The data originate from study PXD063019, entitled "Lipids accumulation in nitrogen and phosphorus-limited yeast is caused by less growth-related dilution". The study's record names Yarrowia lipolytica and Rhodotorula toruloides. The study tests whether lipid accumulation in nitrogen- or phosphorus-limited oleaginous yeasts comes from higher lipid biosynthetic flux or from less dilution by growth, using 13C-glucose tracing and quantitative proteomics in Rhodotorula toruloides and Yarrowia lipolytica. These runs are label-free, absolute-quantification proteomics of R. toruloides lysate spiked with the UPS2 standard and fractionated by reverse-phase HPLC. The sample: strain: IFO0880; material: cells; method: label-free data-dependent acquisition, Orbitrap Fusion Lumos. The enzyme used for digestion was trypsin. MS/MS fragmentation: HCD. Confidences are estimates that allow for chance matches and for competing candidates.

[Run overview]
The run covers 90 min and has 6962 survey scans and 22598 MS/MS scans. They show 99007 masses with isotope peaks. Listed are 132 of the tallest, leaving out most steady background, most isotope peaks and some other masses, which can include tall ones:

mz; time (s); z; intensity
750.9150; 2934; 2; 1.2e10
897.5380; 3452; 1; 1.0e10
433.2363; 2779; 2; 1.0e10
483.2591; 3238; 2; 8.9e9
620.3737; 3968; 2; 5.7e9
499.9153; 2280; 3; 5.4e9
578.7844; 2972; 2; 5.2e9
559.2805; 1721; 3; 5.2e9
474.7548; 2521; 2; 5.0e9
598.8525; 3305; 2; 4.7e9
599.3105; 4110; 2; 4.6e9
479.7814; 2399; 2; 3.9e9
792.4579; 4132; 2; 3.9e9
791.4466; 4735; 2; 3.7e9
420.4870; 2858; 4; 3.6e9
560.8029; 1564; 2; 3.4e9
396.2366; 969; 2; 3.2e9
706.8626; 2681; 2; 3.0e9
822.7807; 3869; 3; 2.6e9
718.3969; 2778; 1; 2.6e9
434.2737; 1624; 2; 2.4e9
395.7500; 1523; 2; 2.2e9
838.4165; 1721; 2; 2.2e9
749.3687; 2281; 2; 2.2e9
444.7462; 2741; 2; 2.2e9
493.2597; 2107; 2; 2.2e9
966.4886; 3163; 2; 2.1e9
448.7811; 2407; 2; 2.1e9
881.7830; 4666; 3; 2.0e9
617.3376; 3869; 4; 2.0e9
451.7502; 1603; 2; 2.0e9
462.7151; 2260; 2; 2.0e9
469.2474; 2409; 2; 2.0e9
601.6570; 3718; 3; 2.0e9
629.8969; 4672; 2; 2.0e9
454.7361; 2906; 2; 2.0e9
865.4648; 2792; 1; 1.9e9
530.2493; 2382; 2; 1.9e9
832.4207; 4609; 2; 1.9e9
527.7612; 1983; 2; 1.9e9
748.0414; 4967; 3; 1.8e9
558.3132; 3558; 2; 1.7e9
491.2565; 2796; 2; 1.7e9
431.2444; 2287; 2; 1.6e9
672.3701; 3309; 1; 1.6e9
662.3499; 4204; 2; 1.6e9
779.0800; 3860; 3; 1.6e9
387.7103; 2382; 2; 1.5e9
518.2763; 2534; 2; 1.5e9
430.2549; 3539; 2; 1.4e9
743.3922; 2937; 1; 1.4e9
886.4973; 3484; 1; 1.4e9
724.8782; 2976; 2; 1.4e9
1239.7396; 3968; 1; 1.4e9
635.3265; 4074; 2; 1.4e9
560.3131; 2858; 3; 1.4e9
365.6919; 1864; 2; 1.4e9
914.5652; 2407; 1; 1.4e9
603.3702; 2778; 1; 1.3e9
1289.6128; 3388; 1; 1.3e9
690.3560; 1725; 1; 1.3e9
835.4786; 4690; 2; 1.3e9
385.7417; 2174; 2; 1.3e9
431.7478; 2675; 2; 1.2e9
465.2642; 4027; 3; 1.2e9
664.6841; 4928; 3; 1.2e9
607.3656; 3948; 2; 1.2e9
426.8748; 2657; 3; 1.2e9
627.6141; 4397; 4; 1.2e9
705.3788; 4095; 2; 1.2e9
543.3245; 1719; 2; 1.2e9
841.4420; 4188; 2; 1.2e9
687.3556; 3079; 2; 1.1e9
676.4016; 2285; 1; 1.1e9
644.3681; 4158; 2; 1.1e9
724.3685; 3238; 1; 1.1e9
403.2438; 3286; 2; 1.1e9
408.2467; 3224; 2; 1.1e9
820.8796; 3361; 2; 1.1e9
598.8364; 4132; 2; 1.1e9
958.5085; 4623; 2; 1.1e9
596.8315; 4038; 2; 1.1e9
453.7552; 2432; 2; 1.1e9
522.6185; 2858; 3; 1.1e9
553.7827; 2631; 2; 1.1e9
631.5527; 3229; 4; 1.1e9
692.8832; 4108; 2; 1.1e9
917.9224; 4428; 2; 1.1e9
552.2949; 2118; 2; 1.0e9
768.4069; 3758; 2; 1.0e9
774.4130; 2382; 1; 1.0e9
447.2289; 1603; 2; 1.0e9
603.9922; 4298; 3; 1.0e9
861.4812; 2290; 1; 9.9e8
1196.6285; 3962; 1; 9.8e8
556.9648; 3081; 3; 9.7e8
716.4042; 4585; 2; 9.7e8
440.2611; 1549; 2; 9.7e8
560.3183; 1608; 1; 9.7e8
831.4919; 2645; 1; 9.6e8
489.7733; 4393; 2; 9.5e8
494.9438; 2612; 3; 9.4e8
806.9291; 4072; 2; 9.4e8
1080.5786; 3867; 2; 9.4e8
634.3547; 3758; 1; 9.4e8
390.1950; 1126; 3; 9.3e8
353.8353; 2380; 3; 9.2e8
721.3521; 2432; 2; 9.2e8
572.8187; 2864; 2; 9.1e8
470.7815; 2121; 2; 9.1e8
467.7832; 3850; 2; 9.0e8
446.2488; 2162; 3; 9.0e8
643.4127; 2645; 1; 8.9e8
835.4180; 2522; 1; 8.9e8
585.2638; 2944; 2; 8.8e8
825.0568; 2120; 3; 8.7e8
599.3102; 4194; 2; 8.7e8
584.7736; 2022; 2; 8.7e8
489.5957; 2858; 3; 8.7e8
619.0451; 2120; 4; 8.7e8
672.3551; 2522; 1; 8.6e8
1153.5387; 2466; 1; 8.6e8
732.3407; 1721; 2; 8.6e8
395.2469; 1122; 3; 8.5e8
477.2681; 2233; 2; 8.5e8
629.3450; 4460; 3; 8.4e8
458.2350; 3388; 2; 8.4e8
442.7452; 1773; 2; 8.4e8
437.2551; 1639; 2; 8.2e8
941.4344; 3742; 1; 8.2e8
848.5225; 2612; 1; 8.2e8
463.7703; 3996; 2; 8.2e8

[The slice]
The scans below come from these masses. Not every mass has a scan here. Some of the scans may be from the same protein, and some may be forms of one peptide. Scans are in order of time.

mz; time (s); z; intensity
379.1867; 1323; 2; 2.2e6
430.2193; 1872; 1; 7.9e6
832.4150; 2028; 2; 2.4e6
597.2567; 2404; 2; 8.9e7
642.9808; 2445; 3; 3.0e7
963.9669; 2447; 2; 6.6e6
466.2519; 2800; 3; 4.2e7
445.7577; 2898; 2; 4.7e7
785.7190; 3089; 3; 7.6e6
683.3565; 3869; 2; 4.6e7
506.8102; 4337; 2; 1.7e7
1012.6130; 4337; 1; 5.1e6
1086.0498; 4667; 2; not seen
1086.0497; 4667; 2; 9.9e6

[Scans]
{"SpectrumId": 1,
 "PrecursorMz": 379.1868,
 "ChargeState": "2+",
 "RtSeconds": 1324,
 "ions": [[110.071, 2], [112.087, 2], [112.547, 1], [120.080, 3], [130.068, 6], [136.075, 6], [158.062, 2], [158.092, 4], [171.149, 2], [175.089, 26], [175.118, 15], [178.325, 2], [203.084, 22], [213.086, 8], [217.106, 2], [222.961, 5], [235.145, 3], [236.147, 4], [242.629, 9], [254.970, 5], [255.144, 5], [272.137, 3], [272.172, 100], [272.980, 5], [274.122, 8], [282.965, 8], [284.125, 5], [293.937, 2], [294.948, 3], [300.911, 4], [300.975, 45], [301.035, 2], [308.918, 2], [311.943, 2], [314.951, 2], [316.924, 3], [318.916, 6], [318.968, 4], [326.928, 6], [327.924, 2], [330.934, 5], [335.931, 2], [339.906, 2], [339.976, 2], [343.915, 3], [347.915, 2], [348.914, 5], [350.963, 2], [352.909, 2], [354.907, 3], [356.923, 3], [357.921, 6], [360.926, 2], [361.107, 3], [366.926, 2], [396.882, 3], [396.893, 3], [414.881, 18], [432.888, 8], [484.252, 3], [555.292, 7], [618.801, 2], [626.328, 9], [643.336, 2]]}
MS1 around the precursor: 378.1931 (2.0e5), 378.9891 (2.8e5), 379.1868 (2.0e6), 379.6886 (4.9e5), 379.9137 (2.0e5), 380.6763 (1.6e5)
Proposed sequence: MAAPDPR
Reliability: 0.95
Close rivals: -
Protein: Sec7 domain-containing protein (AAT19DRAFT_13738, A0A2T0ACF8)
Assignments: y1 175.118; y2 272.172; y4 484.252; y4²⁺ 242.629; y5 555.292; y6 626.328; b2 203.084; b3 274.122; y1-NH3 158.092; y2-NH3 255.144; a2 175.089; PD internal 213.086; APD internal 284.125; imm(R-NH3) 112.087

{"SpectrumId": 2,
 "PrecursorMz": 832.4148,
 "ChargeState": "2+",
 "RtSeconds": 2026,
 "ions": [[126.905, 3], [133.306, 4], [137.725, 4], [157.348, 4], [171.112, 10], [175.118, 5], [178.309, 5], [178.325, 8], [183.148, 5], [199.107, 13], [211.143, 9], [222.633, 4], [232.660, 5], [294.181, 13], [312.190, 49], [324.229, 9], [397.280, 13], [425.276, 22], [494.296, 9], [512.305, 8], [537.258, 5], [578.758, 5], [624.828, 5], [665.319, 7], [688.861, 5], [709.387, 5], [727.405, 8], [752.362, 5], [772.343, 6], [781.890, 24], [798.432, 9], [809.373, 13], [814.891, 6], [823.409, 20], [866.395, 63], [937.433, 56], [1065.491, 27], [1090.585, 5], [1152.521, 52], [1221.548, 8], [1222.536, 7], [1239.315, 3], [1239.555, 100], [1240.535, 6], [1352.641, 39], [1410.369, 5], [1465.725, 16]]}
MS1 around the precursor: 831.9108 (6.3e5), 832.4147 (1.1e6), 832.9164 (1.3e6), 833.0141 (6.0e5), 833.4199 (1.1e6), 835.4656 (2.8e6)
Proposed sequence: TPLLSSQAGGSGASSTSR
Reliability: 0.99
Close rivals: -
Protein: Proteophosphoglycan ppg4 (AAT19DRAFT_16230, A0A2T0A629)
Assignments: y1 175.118; y5 537.258; y7 665.319; y8 752.362; y9 809.373; y10 866.395; y11 937.433; y12 1065.491; y13 1152.521; y14 1239.555; y15 1352.641; y16 1465.725; y17²⁺ 781.890; b2 199.107; b3 312.190; b4 425.276; b5 512.305; b7 727.405; b8 798.432; y14-H2O 1221.548; y14-NH3 1222.536; b3-H2O 294.181; b5-H2O 494.296; b7-H2O 709.387; a2 171.112; a4 397.280; precursor-H2O²⁺ 823.409; PL-CO internal 183.148; PL internal 211.143; PLL internal 324.229

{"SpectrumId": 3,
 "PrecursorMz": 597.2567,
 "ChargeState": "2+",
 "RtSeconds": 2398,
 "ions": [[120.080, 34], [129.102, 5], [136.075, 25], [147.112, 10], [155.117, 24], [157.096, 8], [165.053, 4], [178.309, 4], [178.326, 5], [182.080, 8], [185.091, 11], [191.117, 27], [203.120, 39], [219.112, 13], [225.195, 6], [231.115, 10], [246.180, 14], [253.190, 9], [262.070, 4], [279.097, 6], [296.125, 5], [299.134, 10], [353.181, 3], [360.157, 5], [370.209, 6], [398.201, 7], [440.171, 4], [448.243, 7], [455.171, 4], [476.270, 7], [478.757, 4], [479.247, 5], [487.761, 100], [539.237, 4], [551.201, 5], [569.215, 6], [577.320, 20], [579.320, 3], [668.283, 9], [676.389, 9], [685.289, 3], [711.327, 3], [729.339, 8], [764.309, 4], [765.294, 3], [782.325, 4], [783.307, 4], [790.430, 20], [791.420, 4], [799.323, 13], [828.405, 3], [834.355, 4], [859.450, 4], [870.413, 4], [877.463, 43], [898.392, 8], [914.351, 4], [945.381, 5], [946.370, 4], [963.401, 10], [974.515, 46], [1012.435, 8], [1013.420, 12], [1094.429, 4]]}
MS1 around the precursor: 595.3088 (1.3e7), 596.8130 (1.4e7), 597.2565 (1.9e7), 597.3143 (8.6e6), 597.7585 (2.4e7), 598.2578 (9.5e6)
Proposed sequence: VMEMGHNVNY
Reliability: 0.99
Close rivals: -
Protein: BY PROTMAP: gi|647394773|emb|CDR36007.1| RHTO0S01e12134g1_1 [Rhodosporidium toruloides] (FGENESH: predicted gene_2.362, A0A0K3C9M3)
Assignments: y1 182.080; y2 296.125; y7 834.355; y8 963.401; y9 1094.429; b2 231.115; b3 360.157; b6 685.289; b7 799.323; b8 898.392; b9 1012.435; y2-NH3 279.097; y8-H2O 945.381; y8-NH3 946.370; a2 203.120; MGHN internal 440.171; EMGH internal 455.171; imm(Y) 136.075

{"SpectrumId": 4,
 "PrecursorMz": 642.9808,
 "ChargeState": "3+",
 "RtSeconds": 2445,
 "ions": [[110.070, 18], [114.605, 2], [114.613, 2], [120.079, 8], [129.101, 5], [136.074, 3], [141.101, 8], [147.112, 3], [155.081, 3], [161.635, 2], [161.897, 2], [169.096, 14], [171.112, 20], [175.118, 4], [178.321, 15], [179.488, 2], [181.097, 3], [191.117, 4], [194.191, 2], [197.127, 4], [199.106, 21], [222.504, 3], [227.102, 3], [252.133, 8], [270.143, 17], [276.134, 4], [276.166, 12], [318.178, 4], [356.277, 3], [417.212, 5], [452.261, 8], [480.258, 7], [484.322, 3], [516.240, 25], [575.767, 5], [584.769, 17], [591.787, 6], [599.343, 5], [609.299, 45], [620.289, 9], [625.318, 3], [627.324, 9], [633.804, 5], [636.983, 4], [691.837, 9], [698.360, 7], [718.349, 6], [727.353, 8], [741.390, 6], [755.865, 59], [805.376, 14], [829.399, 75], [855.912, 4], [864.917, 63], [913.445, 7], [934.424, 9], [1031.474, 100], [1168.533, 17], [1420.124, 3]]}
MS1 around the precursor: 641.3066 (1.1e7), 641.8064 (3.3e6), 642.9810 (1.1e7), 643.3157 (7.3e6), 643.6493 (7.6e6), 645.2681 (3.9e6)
Proposed sequence: TPAFGATLHPESQANETR
Reliability: 0.99
Close rivals: -
Protein: a variant or close relative of RHTO0S20e02102g1_1 (RHTO0S_20e02102g, A0A061BFQ1)
Assignments: y1 175.118; y2 276.166; y6 718.349; y7 805.376; y8 934.424; y9 1031.474; y9²⁺ 516.240; y10 1168.533; y10²⁺ 584.769; y12²⁺ 691.837; y13²⁺ 727.353; y14²⁺ 755.865; y15²⁺ 829.399; y16²⁺ 864.917; y17²⁺ 913.445; y17³⁺ 609.299; b2 199.106; b3 270.143; b4 417.212; y10-H2O²⁺ 575.767; y16-H2O²⁺ 855.912; b2-H2O 181.097; b3-H2O 252.133; b8-H2O 741.390; a2 171.112; precursor-H2O³⁺ 636.983; PA-CO internal 141.101; PA internal 169.096; PE internal 227.102; AFG internal 276.134; imm(H) 110.070; imm(F) 120.079

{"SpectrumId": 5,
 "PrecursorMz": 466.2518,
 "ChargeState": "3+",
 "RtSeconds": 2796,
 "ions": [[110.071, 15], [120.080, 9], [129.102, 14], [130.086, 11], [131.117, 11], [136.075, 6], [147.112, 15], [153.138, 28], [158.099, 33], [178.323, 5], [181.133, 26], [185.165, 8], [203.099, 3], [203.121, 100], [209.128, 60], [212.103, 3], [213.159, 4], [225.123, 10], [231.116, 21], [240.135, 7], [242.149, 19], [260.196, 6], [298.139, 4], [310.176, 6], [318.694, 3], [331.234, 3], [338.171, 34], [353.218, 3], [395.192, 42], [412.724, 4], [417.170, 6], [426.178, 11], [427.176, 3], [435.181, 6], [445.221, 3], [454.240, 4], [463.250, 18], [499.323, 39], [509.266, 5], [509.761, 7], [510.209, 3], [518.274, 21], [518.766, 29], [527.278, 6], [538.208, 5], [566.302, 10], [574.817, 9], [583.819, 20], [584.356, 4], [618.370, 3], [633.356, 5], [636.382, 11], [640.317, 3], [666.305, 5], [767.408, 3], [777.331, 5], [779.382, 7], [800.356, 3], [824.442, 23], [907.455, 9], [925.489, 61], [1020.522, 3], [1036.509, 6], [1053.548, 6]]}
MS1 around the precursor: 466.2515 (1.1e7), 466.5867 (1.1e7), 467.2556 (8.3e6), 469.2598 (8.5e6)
Proposed sequence: MVLQTGMHPAALK
Reliability: 0.99
Close rivals: -
Protein: Pyrroline-5-carboxylate reductase (AAT19DRAFT_13432, A0A2T0AEI1)
Assignments: y1 147.112; y2 260.196; y3 331.234; y5 499.323; y6 636.382; y6²⁺ 318.694; y8 824.442; y8²⁺ 412.724; y9 925.489; y9²⁺ 463.250; y10 1053.548; y10²⁺ 527.278; y11²⁺ 583.819; y12²⁺ 633.356; b2 231.116; y1-H2O 129.102; y1-NH3 130.086; y10-H2O²⁺ 518.274; y10-NH3²⁺ 518.766; y11-H2O²⁺ 574.817; a2 203.121; VL-CO internal 185.165; VL internal 213.159; PAA internal 240.135; LQ internal 242.149; PAAL internal 353.218; TGMH internal 427.176; imm(H) 110.071

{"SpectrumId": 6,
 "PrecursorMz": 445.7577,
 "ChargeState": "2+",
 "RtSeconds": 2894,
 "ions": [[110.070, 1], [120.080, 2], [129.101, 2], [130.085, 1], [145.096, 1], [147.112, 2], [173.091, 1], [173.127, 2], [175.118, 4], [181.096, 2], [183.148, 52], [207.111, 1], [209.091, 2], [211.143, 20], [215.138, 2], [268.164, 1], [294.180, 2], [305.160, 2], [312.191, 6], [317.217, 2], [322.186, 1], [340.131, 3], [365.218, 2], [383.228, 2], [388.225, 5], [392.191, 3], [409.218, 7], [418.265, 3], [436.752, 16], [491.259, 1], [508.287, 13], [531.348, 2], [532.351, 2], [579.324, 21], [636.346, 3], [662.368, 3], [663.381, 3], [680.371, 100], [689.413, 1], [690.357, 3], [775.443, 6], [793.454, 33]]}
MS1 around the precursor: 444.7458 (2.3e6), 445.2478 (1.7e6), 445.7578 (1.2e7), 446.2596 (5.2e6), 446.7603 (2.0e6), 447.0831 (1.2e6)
Proposed sequence: PLTAVSFR
Reliability: 0.99
Close rivals: -
Protein: WHIM1 domain-containing protein (FGENESH: predicted gene_5.581, A0A0K3CF73)
Assignments: y1 175.118; y2 322.186; y3 409.218; y4 508.287; y5 579.324; y6 680.371; y7 793.454; b2 211.143; b3 312.191; b4 383.228; y2-NH3 305.160; y3-NH3 392.191; y4-NH3 491.259; y7-H2O 775.443; y7-H2O²⁺ 388.225; b3-H2O 294.180; b4-H2O 365.218; a2 183.148; precursor-H2O²⁺ 436.752; TA-CO internal 145.096; TA internal 173.091; LT internal 215.138; imm(F) 120.080

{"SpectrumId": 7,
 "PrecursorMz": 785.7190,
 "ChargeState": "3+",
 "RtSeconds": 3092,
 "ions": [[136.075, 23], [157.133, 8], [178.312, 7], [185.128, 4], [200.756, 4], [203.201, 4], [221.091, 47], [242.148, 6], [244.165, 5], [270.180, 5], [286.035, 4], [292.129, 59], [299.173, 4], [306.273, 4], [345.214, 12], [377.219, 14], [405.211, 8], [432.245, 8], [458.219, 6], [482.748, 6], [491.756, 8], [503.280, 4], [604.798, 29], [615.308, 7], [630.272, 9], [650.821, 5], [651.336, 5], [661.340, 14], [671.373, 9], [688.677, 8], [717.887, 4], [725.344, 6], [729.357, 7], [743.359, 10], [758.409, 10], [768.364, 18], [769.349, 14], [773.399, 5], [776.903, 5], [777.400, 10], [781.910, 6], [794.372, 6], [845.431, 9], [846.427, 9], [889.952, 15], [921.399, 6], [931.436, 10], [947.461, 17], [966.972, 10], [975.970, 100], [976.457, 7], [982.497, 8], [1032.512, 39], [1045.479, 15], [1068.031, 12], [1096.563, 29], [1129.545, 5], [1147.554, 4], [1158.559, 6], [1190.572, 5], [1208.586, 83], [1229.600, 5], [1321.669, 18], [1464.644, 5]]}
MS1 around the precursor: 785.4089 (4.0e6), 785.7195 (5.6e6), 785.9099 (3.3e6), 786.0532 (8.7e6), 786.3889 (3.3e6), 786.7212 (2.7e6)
Proposed sequence: YGALGDSEQILPEHSSPAASPTK
Reliability: 0.99
Close rivals: -
Protein: BY PROTMAP: gi|472582500|gb|EMS20186.1| BAR adaptor protein [Rhodosporidium toruloides NP11] gi|647402372|emb|CDR48626.1| RHTO0S19e01024g1_1 [Rhodosporidium toruloides] (FGENESH: predicted gene_13.184, A0A0K3CND9)
Assignments: y3 345.214; y4 432.245; y5 503.280; y7 671.373; y8 758.409; y9 845.431; y10 982.497; y10²⁺ 491.756; y12 1208.586; y12²⁺ 604.798; y13 1321.669; y13²⁺ 661.340; y14²⁺ 717.887; y15²⁺ 781.910; y16²⁺ 846.427; y17²⁺ 889.952; y18²⁺ 947.461; y19²⁺ 975.970; y20²⁺ 1032.512; y20³⁺ 688.677; y21²⁺ 1068.031; b2 221.091; b3 292.129; b4 405.211; b9 921.399; b11 1147.554; y10-H2O²⁺ 482.748; y12-H2O 1190.572; y15-NH3²⁺ 773.399; y19-H2O²⁺ 966.972; b11-H2O 1129.545; b21-H2O²⁺ 1045.479; a4 377.219; AL-CO internal 157.133; AL internal 185.128; QI internal 242.148; GALG internal 299.173; imm(Y) 136.075

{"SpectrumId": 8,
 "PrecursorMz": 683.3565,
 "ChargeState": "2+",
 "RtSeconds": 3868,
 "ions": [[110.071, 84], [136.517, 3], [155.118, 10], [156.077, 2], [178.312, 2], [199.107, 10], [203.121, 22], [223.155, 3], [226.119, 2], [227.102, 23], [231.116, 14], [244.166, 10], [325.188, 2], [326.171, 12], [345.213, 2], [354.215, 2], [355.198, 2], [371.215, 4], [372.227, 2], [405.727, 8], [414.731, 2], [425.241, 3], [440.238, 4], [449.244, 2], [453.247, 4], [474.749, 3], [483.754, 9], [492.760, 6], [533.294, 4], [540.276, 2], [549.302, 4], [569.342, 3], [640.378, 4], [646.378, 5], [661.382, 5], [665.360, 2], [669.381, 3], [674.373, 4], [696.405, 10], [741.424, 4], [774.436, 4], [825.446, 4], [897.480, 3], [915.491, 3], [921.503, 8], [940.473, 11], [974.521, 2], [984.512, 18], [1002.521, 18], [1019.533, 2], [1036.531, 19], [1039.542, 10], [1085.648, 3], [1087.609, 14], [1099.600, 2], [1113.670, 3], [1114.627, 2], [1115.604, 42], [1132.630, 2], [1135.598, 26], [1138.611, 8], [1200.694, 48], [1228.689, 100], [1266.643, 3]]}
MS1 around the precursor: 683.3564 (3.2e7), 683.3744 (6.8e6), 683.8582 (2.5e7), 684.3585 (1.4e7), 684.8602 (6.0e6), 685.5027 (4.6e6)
Proposed sequence: VMVDFQLTSTPK
Reliability: 0.99
Close rivals: -
Protein: WHIM1 domain-containing protein (FGENESH: predicted gene_5.581, A0A0K3CF73)
Assignments: y2 244.166; y3 345.213; y5 533.294; y6 646.378; y7 774.436; y8 921.503; y9 1036.531; y10 1135.598; y11 1266.643; b2 231.116; a2 203.121

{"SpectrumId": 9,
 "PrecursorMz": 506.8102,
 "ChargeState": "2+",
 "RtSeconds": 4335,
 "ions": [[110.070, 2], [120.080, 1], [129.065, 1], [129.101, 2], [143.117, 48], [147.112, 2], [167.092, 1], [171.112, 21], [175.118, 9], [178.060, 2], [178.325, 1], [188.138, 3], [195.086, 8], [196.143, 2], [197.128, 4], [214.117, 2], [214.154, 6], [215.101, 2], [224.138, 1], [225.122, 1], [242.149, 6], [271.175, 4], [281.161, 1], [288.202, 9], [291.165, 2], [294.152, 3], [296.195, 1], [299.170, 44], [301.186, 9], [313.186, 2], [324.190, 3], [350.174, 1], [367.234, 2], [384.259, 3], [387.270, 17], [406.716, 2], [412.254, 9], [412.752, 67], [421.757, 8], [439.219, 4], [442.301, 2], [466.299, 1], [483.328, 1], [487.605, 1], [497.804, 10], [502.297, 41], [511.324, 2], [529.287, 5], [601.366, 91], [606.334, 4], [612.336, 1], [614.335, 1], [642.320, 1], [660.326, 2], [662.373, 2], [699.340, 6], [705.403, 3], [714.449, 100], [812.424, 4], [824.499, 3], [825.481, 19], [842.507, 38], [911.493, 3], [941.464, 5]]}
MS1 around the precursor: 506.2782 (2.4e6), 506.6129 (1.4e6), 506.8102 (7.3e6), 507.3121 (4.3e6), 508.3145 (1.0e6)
Proposed sequence: GLQIVDVLR
Reliability: 0.99
Close rivals: -
Protein: Sec7 domain-containing protein (AAT19DRAFT_13738, A0A2T0ACF8)
Assignments: y1 175.118; y2 288.202; y3 387.270; y4 502.297; y5 601.366; y5²⁺ 301.186; y6 714.449; y7 842.507; y7²⁺ 421.757; b2 171.112; b3 299.170; b4 412.254; b5 511.324; y7-H2O 824.499; y7-NH3 825.481; y7-H2O²⁺ 412.752; b3-H2O 281.161; a2 143.117; a3 271.175; a4 384.259; a5 483.328; precursor-H2O²⁺ 497.804; LQ-CO internal 214.154; VD internal 215.101; LQ internal 242.149

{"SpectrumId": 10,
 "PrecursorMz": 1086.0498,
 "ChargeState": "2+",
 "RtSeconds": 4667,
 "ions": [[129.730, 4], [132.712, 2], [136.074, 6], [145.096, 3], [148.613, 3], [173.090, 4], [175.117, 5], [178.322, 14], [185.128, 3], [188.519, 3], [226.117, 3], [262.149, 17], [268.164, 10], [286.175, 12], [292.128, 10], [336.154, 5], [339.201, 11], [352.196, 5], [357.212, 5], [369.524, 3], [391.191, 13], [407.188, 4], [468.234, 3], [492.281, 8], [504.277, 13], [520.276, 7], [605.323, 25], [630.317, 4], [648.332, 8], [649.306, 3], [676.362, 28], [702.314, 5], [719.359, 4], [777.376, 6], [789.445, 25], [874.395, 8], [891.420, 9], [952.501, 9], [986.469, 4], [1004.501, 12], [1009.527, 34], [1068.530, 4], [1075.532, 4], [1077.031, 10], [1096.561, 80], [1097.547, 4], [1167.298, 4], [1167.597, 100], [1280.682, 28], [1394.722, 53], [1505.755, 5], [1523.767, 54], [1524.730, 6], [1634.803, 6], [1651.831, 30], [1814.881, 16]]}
Proposed sequence: LATAYQENLASGYLATLESR
Reliability: 0.99
Close rivals: -
Protein: BY PROTMAP: gi|472582500|gb|EMS20186.1| BAR adaptor protein [Rhodosporidium toruloides NP11] gi|647402372|emb|CDR48626.1| RHTO0S19e01024g1_1 [Rhodosporidium toruloides] (FGENESH: predicted gene_13.184, A0A0K3CND9)
Assignments: y1 175.117; y2 262.149; y3 391.191; y4 504.277; y5 605.323; y6 676.362; y7 789.445; y8 952.501; y9 1009.527; y10 1096.561; y11 1167.597; y12 1280.682; y13 1394.722; y14 1523.767; y15 1651.831; y16 1814.881; b2 185.128; b3 286.175; b4 357.212; b5 520.276; b6 648.332; b7 777.376; b8 891.420; b9 1004.501; b10 1075.532; y14-H2O 1505.755; y15-NH3 1634.803; b3-H2O 268.164; b4-H2O 339.201; b6-H2O 630.317; b8-NH3 874.395; a5 492.281; AT-CO internal 145.096; AT internal 173.090; YQ internal 292.128; TAY internal 336.154; ATAY internal 407.188; imm(Y) 136.074

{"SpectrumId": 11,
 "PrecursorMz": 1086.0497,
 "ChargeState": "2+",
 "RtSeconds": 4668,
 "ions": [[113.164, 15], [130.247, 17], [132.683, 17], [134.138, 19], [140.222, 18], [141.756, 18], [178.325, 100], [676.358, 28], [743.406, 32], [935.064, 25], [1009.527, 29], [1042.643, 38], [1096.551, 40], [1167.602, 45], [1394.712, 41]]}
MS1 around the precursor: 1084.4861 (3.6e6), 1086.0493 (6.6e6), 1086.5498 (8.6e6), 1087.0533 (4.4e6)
Same precursor as scan 10 and at about the same time. The peaks in common include that scan's y6, y9, y10, y11 and y13.
Proposed sequence: LATAYQENLASGYLATLESR
Reliability: 0.90
Close rivals: -
Protein: BY PROTMAP: gi|472582500|gb|EMS20186.1| BAR adaptor protein [Rhodosporidium toruloides NP11] gi|647402372|emb|CDR48626.1| RHTO0S19e01024g1_1 [Rhodosporidium toruloides] (FGENESH: predicted gene_13.184, A0A0K3CND9)
Assignments: y6 676.358; y9 1009.527; y10 1096.551; y11 1167.602; y13 1394.712

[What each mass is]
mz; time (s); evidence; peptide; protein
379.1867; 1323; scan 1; MAAPDPR; Sec7 domain-containing protein (A0A2T0ACF8)
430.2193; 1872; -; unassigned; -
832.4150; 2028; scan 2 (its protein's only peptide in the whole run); TPLLSSQAGGSGASSTSR; Proteophosphoglycan ppg4 (A0A2T0A629) (rests on one peptide)
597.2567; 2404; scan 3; VMEMGHNVNY; BY PROTMAP: gi|647394773|emb|CDR36007.1| RHTO0S01e12134g1_1 [Rhodosporidium toruloides] (A0A0K3C9M3)
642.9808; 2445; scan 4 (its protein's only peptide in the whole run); TPAFGATLHPESQANETR; a variant or close relative of RHTO0S20e02102g1_1 (A0A061BFQ1) (rests on one peptide)
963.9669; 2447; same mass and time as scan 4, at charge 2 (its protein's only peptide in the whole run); TPAFGATLHPESQANETR; a variant or close relative of RHTO0S20e02102g1_1 (A0A061BFQ1) (rests on one peptide)
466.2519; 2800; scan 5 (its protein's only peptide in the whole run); MVLQTGMHPAALK; Pyrroline-5-carboxylate reductase (A0A2T0AEI1) (rests on one peptide)
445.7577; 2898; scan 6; PLTAVSFR; WHIM1 domain-containing protein (A0A0K3CF73)
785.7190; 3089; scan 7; YGALGDSEQILPEHSSPAASPTK; BY PROTMAP: gi|472582500|gb|EMS20186.1| BAR adaptor protein [Rhodosporidium toruloides NP11] gi|647402372|emb|CDR48626.1| RHTO0S19e01024g1_1 [Rhodosporidium toruloides] (A0A0K3CND9)
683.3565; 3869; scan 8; VMVDFQLTSTPK; WHIM1 domain-containing protein (A0A0K3CF73)
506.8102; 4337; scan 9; GLQIVDVLR; Sec7 domain-containing protein (A0A2T0ACF8)
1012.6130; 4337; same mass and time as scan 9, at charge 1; GLQIVDVLR; Sec7 domain-containing protein (A0A2T0ACF8)
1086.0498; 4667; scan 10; LATAYQENLASGYLATLESR; BY PROTMAP: gi|472582500|gb|EMS20186.1| BAR adaptor protein [Rhodosporidium toruloides NP11] gi|647402372|emb|CDR48626.1| RHTO0S19e01024g1_1 [Rhodosporidium toruloides] (A0A0K3CND9)
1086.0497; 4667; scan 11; LATAYQENLASGYLATLESR; BY PROTMAP: gi|472582500|gb|EMS20186.1| BAR adaptor protein [Rhodosporidium toruloides NP11] gi|647402372|emb|CDR48626.1| RHTO0S19e01024g1_1 [Rhodosporidium toruloides] (A0A0K3CND9)

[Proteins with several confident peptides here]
- Scans 1 and 9: 2 peptides of Sec7 domain-containing protein (AAT19DRAFT_13738, A0A2T0ACF8). These scans cover residues 298-304 and 1309-1317 of its 1599 residues.
- Scans 6 and 8: 2 peptides of WHIM1 domain-containing protein (FGENESH: predicted gene_5.581, A0A0K3CF73). These scans cover residues 75-82 and 232-243 of its 608 residues.
- Scans 7, 10 and 11: 2 peptides of BY PROTMAP: gi|472582500|gb|EMS20186.1| BAR adaptor protein [Rhodosporidium toruloides NP11] gi|647402372|emb|CDR48626.1| RHTO0S19e01024g1_1 [Rhodosporidium toruloides] (FGENESH: predicted gene_13.184, A0A0K3CND9). These scans cover residues 126-145 and 401-423 of its 577 residues.